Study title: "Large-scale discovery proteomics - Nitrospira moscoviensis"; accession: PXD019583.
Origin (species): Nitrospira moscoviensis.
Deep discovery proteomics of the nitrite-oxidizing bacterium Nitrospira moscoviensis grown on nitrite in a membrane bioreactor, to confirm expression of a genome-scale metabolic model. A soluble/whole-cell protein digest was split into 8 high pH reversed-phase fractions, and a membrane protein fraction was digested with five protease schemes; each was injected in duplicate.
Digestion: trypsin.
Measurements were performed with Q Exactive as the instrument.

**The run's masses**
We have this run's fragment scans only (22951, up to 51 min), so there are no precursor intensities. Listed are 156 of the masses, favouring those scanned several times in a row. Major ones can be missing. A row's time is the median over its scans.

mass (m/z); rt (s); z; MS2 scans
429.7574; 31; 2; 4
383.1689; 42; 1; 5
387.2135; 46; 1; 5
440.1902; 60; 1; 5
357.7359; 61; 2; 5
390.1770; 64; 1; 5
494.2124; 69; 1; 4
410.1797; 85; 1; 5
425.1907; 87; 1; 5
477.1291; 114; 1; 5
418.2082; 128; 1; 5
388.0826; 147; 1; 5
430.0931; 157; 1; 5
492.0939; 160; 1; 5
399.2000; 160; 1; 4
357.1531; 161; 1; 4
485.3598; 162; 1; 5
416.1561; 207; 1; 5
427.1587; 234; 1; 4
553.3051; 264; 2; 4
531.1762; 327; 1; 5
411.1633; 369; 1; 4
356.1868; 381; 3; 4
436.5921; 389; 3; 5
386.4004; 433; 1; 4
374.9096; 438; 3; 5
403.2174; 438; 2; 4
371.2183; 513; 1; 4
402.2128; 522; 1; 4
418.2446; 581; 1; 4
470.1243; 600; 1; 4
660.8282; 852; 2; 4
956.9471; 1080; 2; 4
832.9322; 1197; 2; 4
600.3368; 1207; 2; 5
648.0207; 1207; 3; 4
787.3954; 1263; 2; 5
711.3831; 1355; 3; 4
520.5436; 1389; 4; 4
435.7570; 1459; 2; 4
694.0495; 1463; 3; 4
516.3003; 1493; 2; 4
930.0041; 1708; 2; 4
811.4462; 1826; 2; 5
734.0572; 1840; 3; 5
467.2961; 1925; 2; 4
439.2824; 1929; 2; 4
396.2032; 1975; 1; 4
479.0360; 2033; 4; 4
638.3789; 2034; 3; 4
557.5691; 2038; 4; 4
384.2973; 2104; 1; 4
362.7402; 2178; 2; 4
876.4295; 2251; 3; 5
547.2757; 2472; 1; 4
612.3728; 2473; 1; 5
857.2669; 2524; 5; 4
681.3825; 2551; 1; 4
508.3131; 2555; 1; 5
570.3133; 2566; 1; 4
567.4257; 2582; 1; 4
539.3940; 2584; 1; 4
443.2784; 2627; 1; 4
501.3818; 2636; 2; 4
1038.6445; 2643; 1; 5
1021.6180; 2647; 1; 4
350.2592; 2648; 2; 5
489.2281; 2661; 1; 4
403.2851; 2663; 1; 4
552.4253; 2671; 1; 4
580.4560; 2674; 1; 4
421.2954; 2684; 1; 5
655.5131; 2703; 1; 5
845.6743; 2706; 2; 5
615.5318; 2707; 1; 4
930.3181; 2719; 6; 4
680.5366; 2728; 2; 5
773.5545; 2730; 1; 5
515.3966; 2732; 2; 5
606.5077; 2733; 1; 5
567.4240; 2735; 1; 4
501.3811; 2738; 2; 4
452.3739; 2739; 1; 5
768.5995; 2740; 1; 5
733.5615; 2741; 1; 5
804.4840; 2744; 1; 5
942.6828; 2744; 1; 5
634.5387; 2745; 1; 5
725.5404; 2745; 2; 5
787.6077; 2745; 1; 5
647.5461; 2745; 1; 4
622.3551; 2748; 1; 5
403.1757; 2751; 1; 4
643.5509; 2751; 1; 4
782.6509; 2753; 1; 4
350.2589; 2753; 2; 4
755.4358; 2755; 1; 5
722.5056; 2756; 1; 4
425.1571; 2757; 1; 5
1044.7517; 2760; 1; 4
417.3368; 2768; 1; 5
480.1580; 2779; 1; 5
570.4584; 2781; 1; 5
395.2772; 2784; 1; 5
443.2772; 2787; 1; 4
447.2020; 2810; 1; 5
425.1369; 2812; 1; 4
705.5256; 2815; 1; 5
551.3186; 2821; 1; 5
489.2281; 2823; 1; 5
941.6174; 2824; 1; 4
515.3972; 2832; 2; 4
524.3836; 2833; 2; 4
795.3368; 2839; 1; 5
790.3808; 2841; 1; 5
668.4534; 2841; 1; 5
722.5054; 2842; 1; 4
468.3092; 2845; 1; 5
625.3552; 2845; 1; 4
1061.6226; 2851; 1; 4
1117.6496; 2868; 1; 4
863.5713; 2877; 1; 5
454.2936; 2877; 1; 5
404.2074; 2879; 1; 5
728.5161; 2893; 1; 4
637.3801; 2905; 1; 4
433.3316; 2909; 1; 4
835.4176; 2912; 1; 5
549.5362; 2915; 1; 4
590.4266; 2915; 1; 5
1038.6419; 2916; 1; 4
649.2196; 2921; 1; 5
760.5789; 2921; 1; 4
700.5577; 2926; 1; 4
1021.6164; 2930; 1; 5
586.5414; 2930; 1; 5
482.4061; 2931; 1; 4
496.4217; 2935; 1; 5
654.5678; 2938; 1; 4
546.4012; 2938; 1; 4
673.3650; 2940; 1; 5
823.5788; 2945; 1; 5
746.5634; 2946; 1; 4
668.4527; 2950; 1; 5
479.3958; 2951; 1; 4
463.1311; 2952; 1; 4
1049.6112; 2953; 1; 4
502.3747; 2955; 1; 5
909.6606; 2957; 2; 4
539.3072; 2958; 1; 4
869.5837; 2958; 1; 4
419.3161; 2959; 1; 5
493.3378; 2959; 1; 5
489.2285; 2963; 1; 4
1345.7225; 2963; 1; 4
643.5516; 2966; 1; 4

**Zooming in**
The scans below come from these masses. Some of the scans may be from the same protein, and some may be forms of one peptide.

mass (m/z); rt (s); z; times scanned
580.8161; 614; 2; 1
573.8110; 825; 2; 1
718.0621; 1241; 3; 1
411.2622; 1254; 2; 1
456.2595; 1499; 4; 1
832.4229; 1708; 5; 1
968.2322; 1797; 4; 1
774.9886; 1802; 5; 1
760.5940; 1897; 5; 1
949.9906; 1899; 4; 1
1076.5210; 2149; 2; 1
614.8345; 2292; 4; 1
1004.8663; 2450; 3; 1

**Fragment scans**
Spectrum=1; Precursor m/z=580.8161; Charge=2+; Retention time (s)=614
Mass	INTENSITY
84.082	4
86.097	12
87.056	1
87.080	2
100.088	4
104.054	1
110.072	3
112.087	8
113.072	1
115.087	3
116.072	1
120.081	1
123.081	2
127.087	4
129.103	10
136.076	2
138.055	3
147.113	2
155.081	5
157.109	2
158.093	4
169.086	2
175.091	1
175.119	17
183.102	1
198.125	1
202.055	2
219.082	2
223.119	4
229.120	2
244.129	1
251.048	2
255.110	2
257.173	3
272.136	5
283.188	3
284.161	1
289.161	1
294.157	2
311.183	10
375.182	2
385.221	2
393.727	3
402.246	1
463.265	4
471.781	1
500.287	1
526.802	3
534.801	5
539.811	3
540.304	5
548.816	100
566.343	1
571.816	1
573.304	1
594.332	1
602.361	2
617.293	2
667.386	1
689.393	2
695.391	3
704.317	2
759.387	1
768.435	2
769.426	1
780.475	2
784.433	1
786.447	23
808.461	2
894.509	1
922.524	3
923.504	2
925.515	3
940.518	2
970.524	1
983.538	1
Rank 1: AM(ox)RPSVTLNR (0.99)
From: Isocitrate dehydrogenase [NADP] (idh, A0A0K2G8E9)
Peak assignments: {"86.10": "L/I immonium", "87.06": "N immonium", "104.05": "M immonium", "112.09": "R-NH3 immonium", "155.08": "b2-CH4SO", "157.11": "y1-H2O", "158.09": "y1-NH3", "175.12": "y1", "219.08": "b2", "272.14": "y2-NH3", "284.16": "PSV internal", "289.16": "y2", "311.18": "b3-CH4SO", "375.18": "b3", "385.22": "y3-NH3", "393.73": "y7++", "402.25": "y3", "463.27": "y8-NH3++", "471.78": "y8++", "548.82": "precursor-CH4SO++", "571.82": "precursor-H2O++", "594.33": "b6-CH4SO", "602.36": "y5", "689.39": "y6", "759.39": "b7", "768.44": "y7-H2O", "769.43": "y7-NH3", "786.45": "y7", "925.52": "y8-NH3"}

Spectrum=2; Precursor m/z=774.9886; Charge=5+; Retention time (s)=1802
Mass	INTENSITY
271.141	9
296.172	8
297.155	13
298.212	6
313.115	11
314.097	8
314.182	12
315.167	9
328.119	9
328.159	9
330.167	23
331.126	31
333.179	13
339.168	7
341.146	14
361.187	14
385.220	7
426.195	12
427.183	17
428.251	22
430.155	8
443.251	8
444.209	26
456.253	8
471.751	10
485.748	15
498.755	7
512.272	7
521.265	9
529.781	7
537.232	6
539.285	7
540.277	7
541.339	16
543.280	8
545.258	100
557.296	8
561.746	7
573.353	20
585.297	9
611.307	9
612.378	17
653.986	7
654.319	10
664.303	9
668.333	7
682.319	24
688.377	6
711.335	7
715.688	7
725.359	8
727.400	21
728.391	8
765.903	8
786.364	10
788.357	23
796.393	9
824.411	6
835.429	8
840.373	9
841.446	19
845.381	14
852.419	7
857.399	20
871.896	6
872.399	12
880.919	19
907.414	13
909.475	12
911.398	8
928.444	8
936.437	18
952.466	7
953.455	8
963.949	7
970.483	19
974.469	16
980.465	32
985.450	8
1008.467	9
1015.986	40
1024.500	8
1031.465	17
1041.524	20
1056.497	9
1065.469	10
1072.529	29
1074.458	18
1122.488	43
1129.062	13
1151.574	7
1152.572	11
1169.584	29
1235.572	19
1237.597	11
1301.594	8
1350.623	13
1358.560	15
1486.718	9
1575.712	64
Rank 1: IAKDLADNEAQINSELLAAQGKPQDIGGYYHPDDAK picked at isotope +2 (0.85) or IAKDLADNEAQIN(deam)SELLAAQGKPQDIGGYYHPDDAK picked at isotope +1 (0.10)
A deamidated peptide is hard to tell from a heavier isotope of the unmodified one.
From: Isocitrate dehydrogenase [NADP] (idh, A0A0K2G8E9)
Peak assignments (top candidate): {"271.14": "AAQ internal", "298.21": "LLA internal", "313.12": "NSE-H2O internal", "314.18": "QGK internal", "315.17": "y3-H2O", "330.17": "SEL internal", "331.13": "NSE internal", "333.18": "y3", "341.15": "PQD internal", "385.22": "AQGK internal", "428.25": "b4", "430.16": "ADNE internal", "443.25": "SELL internal", "444.21": "INSE internal", "485.75": "b9++", "521.27": "b10++", "541.34": "b5", "545.26": "y5", "561.75": "y10++", "585.30": "b11++", "612.38": "b6", "653.99": "y18+++", "654.32": "y18+++ isotope", "664.30": "y6-H2O", "682.32": "y6", "727.40": "b7", "788.36": "y14++", "824.41": "b8-NH3", "841.45": "b8", "845.38": "y7", "852.42": "y15++", "872.40": "y16-NH3++", "880.92": "y16++", "936.44": "y17-NH3++", "952.47": "b9-H2O", "953.46": "b9-NH3", "970.48": "b9", "980.47": "y18++", "1015.99": "y19++", "1024.50": "b10-NH3", "1041.52": "b10", "1065.47": "y9", "1072.53": "y20++", "1122.49": "y10", "1129.06": "y21++", "1151.57": "b11-H2O", "1152.57": "b11-H2O isotope", "1169.58": "b11", "1235.57": "y11", "1575.71": "y14"}

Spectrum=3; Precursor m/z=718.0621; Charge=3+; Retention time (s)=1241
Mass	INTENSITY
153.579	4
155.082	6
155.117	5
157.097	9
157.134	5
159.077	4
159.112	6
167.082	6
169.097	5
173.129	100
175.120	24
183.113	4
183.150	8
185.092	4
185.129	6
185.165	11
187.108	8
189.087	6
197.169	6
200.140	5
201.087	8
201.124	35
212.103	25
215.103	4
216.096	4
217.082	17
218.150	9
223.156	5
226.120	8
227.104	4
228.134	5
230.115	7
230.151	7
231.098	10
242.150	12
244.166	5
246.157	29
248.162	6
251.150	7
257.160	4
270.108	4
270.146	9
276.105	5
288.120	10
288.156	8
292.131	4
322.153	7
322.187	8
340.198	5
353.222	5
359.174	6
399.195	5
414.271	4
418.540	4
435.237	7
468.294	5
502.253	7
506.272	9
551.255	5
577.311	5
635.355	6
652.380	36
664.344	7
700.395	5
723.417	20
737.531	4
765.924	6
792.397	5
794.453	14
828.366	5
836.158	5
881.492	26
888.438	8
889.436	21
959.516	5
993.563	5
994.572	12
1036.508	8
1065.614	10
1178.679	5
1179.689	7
Rank 1: SLSEAEQTKLALSAAPSHIAK (0.99)
From: Lipoprotein (NITMOv2_1899, A0A0K2GBS1)
Peak assignments: {"173.13": "a2", "183.11": "b2-H2O", "200.14": "y2-H2O", "201.12": "b2", "212.10": "SAA-H2O internal", "218.15": "y2", "230.12": "SAA internal", "270.11": "SEA-H2O internal", "270.15": "b3-H2O", "288.12": "SEA internal", "288.16": "b3", "322.15": "PSH internal", "322.19": "HIA internal", "414.27": "TKLA internal", "435.24": "PSHI internal", "468.29": "y4", "506.27": "PSHIA internal", "635.36": "y6-NH3", "652.38": "y6", "723.42": "y7", "794.45": "y8", "881.49": "y9", "994.57": "y10", "1065.61": "y11"}

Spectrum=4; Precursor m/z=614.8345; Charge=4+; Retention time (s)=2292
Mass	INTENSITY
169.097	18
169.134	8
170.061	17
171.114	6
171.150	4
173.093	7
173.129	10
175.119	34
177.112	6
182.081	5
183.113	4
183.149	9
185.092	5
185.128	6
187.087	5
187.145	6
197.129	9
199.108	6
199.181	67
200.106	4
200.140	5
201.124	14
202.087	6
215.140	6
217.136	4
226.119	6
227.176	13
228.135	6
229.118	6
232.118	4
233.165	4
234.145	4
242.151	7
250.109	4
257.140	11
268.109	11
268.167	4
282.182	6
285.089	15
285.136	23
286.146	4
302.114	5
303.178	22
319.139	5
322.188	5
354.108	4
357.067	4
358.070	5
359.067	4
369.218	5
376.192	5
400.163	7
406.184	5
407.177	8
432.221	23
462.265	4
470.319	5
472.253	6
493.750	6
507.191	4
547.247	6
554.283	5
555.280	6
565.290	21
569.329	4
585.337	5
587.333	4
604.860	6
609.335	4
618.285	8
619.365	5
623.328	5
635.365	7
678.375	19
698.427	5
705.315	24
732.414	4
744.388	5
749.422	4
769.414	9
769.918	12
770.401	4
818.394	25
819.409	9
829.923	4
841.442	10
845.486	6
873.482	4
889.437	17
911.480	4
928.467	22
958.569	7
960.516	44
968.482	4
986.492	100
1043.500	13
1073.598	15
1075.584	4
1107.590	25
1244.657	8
Rank 1: LLSLRDLFIDFHPALSADEQR (0.90)
From: ATP-dependent DNA helicase RecG (recG, A0A0K2G9Y6)
Peak assignments: {"175.12": "y1", "199.18": "a2", "227.18": "b2", "282.18": "PAL internal", "303.18": "y2", "400.16": "DFH internal", "432.22": "y3", "472.25": "SLRD internal", "493.75": "y9++", "547.25": "y4", "555.28": "PALSAD internal", "585.34": "b10-NH3++", "618.29": "y5", "698.43": "b6", "705.32": "y6", "818.39": "y7", "889.44": "y8", "958.57": "b8", "968.48": "y9-H2O", "986.49": "y9"}

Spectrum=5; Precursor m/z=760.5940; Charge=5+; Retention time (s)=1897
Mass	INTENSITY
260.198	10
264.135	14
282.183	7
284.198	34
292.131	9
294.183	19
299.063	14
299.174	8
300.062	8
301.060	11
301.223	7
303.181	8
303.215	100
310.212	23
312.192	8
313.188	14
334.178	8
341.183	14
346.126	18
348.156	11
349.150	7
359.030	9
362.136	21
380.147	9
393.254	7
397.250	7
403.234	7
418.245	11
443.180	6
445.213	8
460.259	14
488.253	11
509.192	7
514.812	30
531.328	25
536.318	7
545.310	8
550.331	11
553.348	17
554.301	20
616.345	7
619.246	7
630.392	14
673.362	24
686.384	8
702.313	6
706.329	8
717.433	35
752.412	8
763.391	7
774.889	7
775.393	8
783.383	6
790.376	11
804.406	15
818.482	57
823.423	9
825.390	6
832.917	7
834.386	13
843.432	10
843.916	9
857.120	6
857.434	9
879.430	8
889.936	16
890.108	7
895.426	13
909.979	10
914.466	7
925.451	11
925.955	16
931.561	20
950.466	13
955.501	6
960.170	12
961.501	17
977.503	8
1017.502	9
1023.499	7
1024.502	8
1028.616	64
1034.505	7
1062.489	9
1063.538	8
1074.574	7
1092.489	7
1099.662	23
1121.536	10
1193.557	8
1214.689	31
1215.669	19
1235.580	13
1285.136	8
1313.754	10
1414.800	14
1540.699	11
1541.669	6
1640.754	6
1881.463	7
Rank 1: GILQYSEEPIVSIDQKGDDHSATVDAPLTSVIDKR picked at isotope +2 (0.85) or other (0.15)
From: Glyceraldehyde-3-phosphate dehydrogenase (gapA, A0A0K2G8Y1)
Peak assignments: {"282.18": "APL internal", "284.20": "b3", "294.18": "PLT-H2O internal", "303.22": "y2", "310.21": "PIV internal", "312.19": "PLT internal", "346.13": "SEE internal", "362.14": "YSE-H2O internal", "380.15": "YSE internal", "397.25": "PIVS internal", "418.25": "y3", "443.18": "SEEP internal", "509.19": "YSEE internal", "514.81": "y9++", "531.33": "y4", "550.33": "y10++", "630.39": "y5", "717.43": "y6", "818.48": "y7", "931.56": "y8", "961.50": "y18-H2O++", "1017.50": "b9", "1028.62": "y9", "1099.66": "y10", "1214.69": "y11", "1313.75": "y12", "1414.80": "y13"}

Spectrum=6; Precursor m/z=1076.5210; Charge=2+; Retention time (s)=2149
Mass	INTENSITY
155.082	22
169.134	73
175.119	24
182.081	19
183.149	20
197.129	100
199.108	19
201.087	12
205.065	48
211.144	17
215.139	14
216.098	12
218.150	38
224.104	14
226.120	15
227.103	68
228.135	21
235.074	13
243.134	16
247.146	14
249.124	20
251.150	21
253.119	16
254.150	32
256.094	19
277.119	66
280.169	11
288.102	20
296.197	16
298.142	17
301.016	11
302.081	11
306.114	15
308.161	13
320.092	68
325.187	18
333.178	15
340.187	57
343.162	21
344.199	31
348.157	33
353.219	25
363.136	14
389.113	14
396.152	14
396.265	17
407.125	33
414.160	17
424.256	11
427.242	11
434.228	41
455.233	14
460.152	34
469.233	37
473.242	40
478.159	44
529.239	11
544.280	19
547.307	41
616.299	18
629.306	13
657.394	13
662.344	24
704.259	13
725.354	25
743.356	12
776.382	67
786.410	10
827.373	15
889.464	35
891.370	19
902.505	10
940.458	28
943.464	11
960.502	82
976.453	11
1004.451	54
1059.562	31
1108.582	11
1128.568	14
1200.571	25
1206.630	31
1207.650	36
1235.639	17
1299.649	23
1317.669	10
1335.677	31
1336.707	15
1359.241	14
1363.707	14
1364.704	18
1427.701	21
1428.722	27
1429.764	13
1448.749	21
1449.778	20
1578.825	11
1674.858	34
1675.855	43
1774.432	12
Rank 1: ASM(ox)GDPELEFVAINDLTDAK (0.90)
From: Glyceraldehyde-3-phosphate dehydrogenase (gapA, A0A0K2G8Y1)
Peak assignments: {"218.15": "y2", "288.10": "b3-H2O", "306.11": "b3", "320.09": "M(ox)GD internal", "333.18": "y3", "340.19": "PEL internal", "343.16": "IND internal", "363.14": "b4", "407.13": "SM(ox)GD internal", "414.16": "b5-CH4SO", "434.23": "y4", "460.15": "b5-H2O", "469.23": "PELE internal", "478.16": "b5", "547.31": "y5", "616.30": "PELEF internal", "662.34": "y6", "704.26": "b7", "776.38": "y7", "889.46": "y8", "943.46": "y9-NH3", "960.50": "y9", "1059.56": "y10", "1206.63": "y11", "1317.67": "y12-H2O", "1335.68": "y12", "1448.75": "y13", "1674.86": "y15", "1675.86": "y15 isotope"}

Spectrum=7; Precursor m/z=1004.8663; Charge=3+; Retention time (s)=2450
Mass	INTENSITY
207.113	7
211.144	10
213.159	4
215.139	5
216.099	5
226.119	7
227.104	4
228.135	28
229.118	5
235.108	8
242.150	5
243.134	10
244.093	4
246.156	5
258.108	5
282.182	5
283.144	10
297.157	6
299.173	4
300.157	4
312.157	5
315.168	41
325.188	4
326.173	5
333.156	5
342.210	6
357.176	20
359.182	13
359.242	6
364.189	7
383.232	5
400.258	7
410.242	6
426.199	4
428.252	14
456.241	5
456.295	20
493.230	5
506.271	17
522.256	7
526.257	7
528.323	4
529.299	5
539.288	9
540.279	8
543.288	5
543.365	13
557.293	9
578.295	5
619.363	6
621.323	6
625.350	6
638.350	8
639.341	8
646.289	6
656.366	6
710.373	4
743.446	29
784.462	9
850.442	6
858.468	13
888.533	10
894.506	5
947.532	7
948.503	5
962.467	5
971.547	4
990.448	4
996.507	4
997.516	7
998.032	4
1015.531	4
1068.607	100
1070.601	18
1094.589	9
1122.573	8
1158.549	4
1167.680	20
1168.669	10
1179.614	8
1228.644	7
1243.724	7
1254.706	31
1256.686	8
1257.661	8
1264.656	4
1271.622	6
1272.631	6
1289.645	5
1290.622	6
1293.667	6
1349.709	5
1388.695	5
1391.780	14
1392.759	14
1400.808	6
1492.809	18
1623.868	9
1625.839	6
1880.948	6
Rank 1: SLNLEVISYLEQMTHSVPIDAEALLAR (0.99)
From: Antitoxin FitA-like ribbon-helix-helix domain-containing protein (NITMOv2_4860, A0A0K2GJU7)
Peak assignments: {"211.14": "PI internal", "213.16": "VI internal", "215.14": "LE-CO internal", "228.14": "LN internal", "229.12": "EV internal", "243.13": "LE internal", "246.16": "y2", "258.11": "EQ internal", "297.16": "b3-H2O", "300.16": "IDA internal", "315.17": "b3", "326.17": "PID internal", "342.21": "y3-NH3", "357.18": "NLE internal", "359.24": "y3", "364.19": "ISY internal", "400.26": "a4", "410.24": "b4-H2O", "428.25": "b4", "493.23": "SYLE internal", "529.30": "a5", "539.29": "b5-H2O", "543.37": "y5", "557.29": "b5", "638.35": "b6-H2O", "639.34": "b6-NH3", "656.37": "b6", "743.45": "y7", "858.47": "y8", "971.55": "y9", "997.52": "y18++", "1068.61": "y10", "1122.57": "y20++", "1167.68": "y11", "1228.64": "y22++", "1254.71": "y12", "1349.71": "y24++", "1391.78": "y13", "1492.81": "y14", "1623.87": "y15", "1880.95": "y17"}

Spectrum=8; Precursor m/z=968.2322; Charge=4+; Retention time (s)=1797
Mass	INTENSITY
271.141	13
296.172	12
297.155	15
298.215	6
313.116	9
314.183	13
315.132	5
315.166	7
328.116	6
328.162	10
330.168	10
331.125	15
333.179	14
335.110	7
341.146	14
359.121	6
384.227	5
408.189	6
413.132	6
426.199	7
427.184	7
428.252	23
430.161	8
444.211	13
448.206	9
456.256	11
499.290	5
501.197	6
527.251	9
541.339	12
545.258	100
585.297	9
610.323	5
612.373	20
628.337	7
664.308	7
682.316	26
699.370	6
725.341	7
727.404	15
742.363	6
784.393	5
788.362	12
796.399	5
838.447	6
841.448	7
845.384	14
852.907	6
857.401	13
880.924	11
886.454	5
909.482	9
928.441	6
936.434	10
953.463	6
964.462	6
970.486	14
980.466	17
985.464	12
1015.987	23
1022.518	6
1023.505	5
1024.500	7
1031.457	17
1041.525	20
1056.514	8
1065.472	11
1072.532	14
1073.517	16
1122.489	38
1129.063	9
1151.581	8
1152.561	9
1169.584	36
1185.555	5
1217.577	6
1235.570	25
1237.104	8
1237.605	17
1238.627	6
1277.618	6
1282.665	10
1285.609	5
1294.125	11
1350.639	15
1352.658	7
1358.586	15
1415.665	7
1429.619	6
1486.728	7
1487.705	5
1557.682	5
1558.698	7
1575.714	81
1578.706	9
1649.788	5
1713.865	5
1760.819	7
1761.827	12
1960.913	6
Rank 1: IAKDLADNEAQINSELLAAQGKPQDIGGYYHPDDAK picked at isotope +1 (0.95)
From: Isocitrate dehydrogenase [NADP] (idh, A0A0K2G8E9)
Peak assignments: {"271.14": "AAQ internal", "298.22": "LLA internal", "313.12": "NSE-H2O internal", "314.18": "QGK internal", "315.13": "NEA internal", "315.17": "y3-H2O", "328.12": "PDD internal", "328.16": "AAQG internal", "330.17": "SEL internal", "331.13": "NSE internal", "333.18": "y3", "341.15": "PQD internal", "359.12": "DNE internal", "384.23": "LAAQ internal", "428.25": "b4", "430.16": "ADNE internal", "444.21": "INSE internal", "448.21": "y4", "527.25": "y5-H2O", "541.34": "b5", "545.26": "y5", "585.30": "b11++", "612.37": "b6", "664.31": "y6-H2O", "682.32": "y6", "727.40": "b7", "742.36": "b14++", "788.36": "y14++", "841.45": "b8", "845.38": "y7", "880.92": "y16++", "936.43": "y17-NH3++", "953.46": "b9-NH3", "970.49": "b9", "980.47": "y18++", "1015.99": "y19++", "1023.51": "b10-H2O", "1024.50": "b10-NH3", "1041.53": "b10", "1065.47": "y9", "1072.53": "y20++", "1122.49": "y10", "1129.06": "y21++", "1151.58": "b11-H2O", "1152.56": "b11-NH3", "1169.58": "b11", "1217.58": "y11-H2O", "1235.57": "y11", "1237.10": "y23++", "1237.61": "y23++ isotope", "1282.67": "b12", "1285.61": "y24-NH3++", "1294.13": "y24++", "1557.68": "y14-H2O", "1558.70": "y14-NH3", "1575.71": "y14", "1760.82": "y16", "1761.83": "y16 isotope"}

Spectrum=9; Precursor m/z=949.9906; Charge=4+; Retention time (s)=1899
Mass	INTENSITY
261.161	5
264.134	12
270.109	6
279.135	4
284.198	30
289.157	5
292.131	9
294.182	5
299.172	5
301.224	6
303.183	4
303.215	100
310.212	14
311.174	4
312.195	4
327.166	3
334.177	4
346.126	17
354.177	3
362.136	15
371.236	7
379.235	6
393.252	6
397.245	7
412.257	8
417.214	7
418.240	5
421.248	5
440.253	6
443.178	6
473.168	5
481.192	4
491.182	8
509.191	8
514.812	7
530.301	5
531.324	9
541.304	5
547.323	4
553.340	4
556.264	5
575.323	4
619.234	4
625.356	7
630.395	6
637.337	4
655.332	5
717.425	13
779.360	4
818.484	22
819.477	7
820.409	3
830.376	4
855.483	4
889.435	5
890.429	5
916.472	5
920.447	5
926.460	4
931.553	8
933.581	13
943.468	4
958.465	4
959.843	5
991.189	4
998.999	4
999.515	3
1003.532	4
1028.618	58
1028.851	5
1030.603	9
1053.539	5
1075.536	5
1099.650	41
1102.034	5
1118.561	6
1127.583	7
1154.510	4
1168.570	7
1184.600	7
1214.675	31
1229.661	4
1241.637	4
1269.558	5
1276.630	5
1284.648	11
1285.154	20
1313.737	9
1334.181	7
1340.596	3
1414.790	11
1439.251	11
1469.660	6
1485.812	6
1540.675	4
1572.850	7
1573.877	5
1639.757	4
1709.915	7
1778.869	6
Rank 1: GILQYSEEPIVSIDQKGDDHSATVDAPLTSVIDKR (0.99)
From: Glyceraldehyde-3-phosphate dehydrogenase (gapA, A0A0K2G8Y1)
Peak assignments: {"264.13": "QY-CO internal", "284.20": "b3", "292.13": "QY internal", "294.18": "PLT-H2O internal", "303.22": "y2", "310.21": "PIV internal", "312.20": "PLT internal", "346.13": "SEE internal", "397.25": "PIVS internal", "412.26": "b4", "418.24": "y3", "443.18": "SEEP internal", "509.19": "YSEE internal", "514.81": "y9++", "531.32": "y4", "547.32": "a5", "575.32": "b5", "625.36": "PIVSID internal", "630.40": "y5", "717.43": "y6", "818.48": "y7", "920.45": "b8", "931.55": "y8", "959.84": "y27+++", "999.00": "y19++", "1028.62": "y9", "1099.65": "y10", "1118.56": "y21-NH3++", "1184.60": "y22++", "1214.68": "y11", "1229.66": "b11", "1284.65": "y24++", "1285.15": "y24++ isotope", "1313.74": "y12", "1334.18": "y25++", "1414.79": "y13", "1439.25": "y27++", "1485.81": "y14", "1572.85": "y15", "1709.92": "y16"}

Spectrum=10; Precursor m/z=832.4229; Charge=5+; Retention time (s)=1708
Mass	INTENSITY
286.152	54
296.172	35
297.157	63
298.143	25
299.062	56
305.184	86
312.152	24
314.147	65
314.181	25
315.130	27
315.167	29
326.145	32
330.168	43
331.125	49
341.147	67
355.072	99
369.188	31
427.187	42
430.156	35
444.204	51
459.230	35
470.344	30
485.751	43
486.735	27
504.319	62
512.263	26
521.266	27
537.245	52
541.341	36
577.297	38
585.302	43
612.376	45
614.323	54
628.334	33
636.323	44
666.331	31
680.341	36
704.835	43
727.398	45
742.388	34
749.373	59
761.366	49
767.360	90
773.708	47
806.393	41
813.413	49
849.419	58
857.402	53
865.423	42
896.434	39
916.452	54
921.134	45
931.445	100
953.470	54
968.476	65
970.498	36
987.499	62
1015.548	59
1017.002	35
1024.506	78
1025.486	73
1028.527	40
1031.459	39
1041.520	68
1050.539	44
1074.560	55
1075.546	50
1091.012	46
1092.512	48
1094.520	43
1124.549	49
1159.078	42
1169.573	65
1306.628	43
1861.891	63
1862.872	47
Rank 1: IAKDLADNEAQINSELLAAQGKPQDIGGYYHPDDAKASK picked at isotope +3 (0.85) or other (0.15)
From: Isocitrate dehydrogenase [NADP] (idh, A0A0K2G8E9)
Peak assignments: {"305.18": "y3", "315.17": "AKD internal", "330.17": "SEL internal", "331.13": "NSE internal", "341.15": "PQD internal", "485.75": "b9++", "504.32": "y5", "512.26": "b10-H2O++", "521.27": "b10++", "541.34": "b5", "585.30": "b11++", "612.38": "b6", "704.84": "y13++", "727.40": "b7", "742.39": "b14++", "749.37": "y21+++", "761.37": "y14++", "813.41": "y8-H2O", "931.45": "y17++", "953.47": "b9-NH3", "968.48": "y9", "970.50": "b9", "1024.51": "b10-NH3", "1041.52": "b10", "1074.56": "b21-H2O++", "1159.08": "y22++", "1169.57": "b11", "1861.89": "y17"}

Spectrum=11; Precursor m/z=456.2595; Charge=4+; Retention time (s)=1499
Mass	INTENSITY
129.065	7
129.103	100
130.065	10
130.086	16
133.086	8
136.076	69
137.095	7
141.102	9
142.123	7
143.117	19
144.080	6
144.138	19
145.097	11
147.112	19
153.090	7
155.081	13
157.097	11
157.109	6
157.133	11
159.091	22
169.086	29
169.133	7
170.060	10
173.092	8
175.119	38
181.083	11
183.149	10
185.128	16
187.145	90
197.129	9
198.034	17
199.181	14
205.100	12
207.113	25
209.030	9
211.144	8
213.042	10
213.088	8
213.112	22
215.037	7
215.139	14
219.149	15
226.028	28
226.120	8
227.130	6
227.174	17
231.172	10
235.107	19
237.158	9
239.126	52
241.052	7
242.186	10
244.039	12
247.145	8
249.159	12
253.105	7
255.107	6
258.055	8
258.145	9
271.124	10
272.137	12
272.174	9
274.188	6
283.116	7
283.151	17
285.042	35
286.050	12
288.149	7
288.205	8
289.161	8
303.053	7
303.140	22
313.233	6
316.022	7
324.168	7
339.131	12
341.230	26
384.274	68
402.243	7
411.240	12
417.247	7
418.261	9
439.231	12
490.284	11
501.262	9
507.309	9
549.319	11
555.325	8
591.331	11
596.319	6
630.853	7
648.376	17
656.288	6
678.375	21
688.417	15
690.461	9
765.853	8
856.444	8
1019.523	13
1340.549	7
Rank 1: TLAYLLKYDSVHGTLK (0.90)
From: Glyceraldehyde-3-phosphate dehydrogenase (gapA, A0A0K2G8Y1)
Peak assignments: {"129.10": "y1-H2O", "130.09": "y1-NH3", "136.08": "Y immonium", "147.11": "y1", "187.15": "a2", "197.13": "b2-H2O", "215.14": "b2", "242.19": "y2-H2O", "418.26": "y4", "501.26": "y9-H2O++", "555.33": "y5", "630.85": "y11++", "678.38": "y12-H2O++", "856.44": "y8", "1019.52": "y9"}

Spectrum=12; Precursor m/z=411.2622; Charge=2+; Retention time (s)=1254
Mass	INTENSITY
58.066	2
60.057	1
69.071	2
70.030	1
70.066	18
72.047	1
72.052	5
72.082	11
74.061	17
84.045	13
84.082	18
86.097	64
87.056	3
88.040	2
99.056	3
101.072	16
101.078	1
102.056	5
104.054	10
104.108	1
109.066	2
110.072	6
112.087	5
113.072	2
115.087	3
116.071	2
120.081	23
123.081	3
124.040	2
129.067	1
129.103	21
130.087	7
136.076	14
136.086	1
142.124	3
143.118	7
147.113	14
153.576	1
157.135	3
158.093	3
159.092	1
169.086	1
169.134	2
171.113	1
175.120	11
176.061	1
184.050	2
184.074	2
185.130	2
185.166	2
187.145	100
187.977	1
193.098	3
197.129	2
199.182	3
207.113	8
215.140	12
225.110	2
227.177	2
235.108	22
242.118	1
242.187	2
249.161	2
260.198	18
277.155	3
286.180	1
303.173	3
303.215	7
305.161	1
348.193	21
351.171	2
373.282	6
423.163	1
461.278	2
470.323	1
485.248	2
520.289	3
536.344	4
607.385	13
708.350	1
Rank 1: TLAYLLK (0.99)
From: Glyceraldehyde-3-phosphate dehydrogenase (gapA, A0A0K2G8Y1)
Peak assignments: {"74.06": "a1", "84.08": "K-NH3 immonium", "86.10": "L/I immonium", "129.10": "y1-H2O", "130.09": "y1-NH3", "136.08": "Y immonium", "147.11": "y1", "157.14": "LA-CO internal", "185.13": "LA internal", "187.15": "a2", "197.13": "b2-H2O", "199.18": "LL-CO internal", "207.11": "AY-CO internal", "215.14": "b2", "227.18": "LL internal", "235.11": "AY internal", "242.19": "y2-H2O", "249.16": "YL-CO internal", "260.20": "y2", "277.16": "YL internal", "286.18": "b3", "348.19": "LAY internal", "373.28": "y3", "461.28": "LAYL internal", "536.34": "y4", "607.39": "y5"}

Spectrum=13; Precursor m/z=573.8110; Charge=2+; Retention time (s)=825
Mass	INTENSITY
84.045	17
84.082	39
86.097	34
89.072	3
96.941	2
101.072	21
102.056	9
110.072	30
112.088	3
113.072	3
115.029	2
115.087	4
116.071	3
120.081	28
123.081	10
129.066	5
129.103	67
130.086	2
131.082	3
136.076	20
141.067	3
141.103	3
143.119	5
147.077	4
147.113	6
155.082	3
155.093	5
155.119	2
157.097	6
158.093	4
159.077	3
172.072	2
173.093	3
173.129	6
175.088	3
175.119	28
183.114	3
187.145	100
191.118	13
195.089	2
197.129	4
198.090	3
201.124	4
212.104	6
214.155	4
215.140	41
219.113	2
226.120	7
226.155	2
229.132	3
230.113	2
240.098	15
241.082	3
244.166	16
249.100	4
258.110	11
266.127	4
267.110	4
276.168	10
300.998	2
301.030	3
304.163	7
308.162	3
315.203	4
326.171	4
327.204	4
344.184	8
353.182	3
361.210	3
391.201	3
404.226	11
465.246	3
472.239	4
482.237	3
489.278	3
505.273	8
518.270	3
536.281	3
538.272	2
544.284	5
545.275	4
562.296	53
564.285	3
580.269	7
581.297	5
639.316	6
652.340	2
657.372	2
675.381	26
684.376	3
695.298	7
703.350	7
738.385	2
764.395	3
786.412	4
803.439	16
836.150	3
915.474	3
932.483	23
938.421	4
Rank 1: TLEQIGTGTAR (0.99)
From: Putative Carboxymethylenebutenolidase (NITMOv2_2241, A0A0K2GDG4)
Peak assignments: {"84.05": "E-H2O immonium", "86.10": "L/I immonium", "101.07": "Q immonium", "102.06": "E immonium", "112.09": "R-NH3 immonium", "131.08": "GT-CO internal", "141.07": "GT-H2O internal", "155.08": "TA-H2O internal", "158.09": "y1-NH3", "159.08": "GT internal", "173.09": "TA internal", "175.12": "y1", "187.15": "a2", "197.13": "b2-H2O", "212.10": "GTA-H2O internal", "215.14": "b2", "229.13": "y2-NH3", "230.11": "GTA internal", "240.10": "EQ-H2O internal", "258.11": "EQ internal", "326.17": "b3-H2O", "344.18": "b3", "404.23": "y4", "472.24": "b4", "505.27": "y5", "544.28": "y6-H2O", "562.30": "y6", "657.37": "y7-H2O", "675.38": "y7", "786.41": "y8-NH3", "803.44": "y8", "932.48": "y9"}

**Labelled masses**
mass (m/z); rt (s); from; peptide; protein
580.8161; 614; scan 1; AM(ox)RPSVTLNR; idh
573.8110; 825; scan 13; TLEQIGTGTAR; Putative Carboxymethylenebutenolidase (A0A0K2GDG4)
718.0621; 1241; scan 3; SLSEAEQTKLALSAAPSHIAK; Lipoprotein (A0A0K2GBS1)
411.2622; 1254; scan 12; TLAYLLK; gapA
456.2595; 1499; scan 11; TLAYLLKYDSVHGTLK; gapA
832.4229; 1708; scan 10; IAKDLADNEAQINSELLAAQGKPQDIGGYYHPDDAKASK picked at isotope +3; idh
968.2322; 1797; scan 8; IAKDLADNEAQINSELLAAQGKPQDIGGYYHPDDAK picked at isotope +1; idh
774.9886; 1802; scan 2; IAKDLADNEAQINSELLAAQGKPQDIGGYYHPDDAK picked at isotope +2; idh
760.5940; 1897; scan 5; GILQYSEEPIVSIDQKGDDHSATVDAPLTSVIDKR picked at isotope +2; gapA
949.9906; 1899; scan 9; GILQYSEEPIVSIDQKGDDHSATVDAPLTSVIDKR; gapA
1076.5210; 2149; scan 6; ASM(ox)GDPELEFVAINDLTDAK; gapA
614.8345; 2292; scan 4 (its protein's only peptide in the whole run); LLSLRDLFIDFHPALSADEQR; recG (rests on one peptide)
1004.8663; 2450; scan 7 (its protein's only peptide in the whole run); SLNLEVISYLEQMTHSVPIDAEALLAR; Antitoxin FitA-like ribbon-helix-helix domain-containing protein (A0A0K2GJU7) (rests on one peptide)

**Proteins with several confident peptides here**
- Scans 1, 2, 8 and 10: 3 peptides of Isocitrate dehydrogenase [NADP] (idh, A0A0K2G8E9). These scans cover residues 688-736 of its 743 residues.
- Scans 5, 6, 9, 11 and 12: 4 peptides of Glyceraldehyde-3-phosphate dehydrogenase (gapA, A0A0K2G8Y1). These scans cover residues 20-55 and 271-305 of its 337 residues.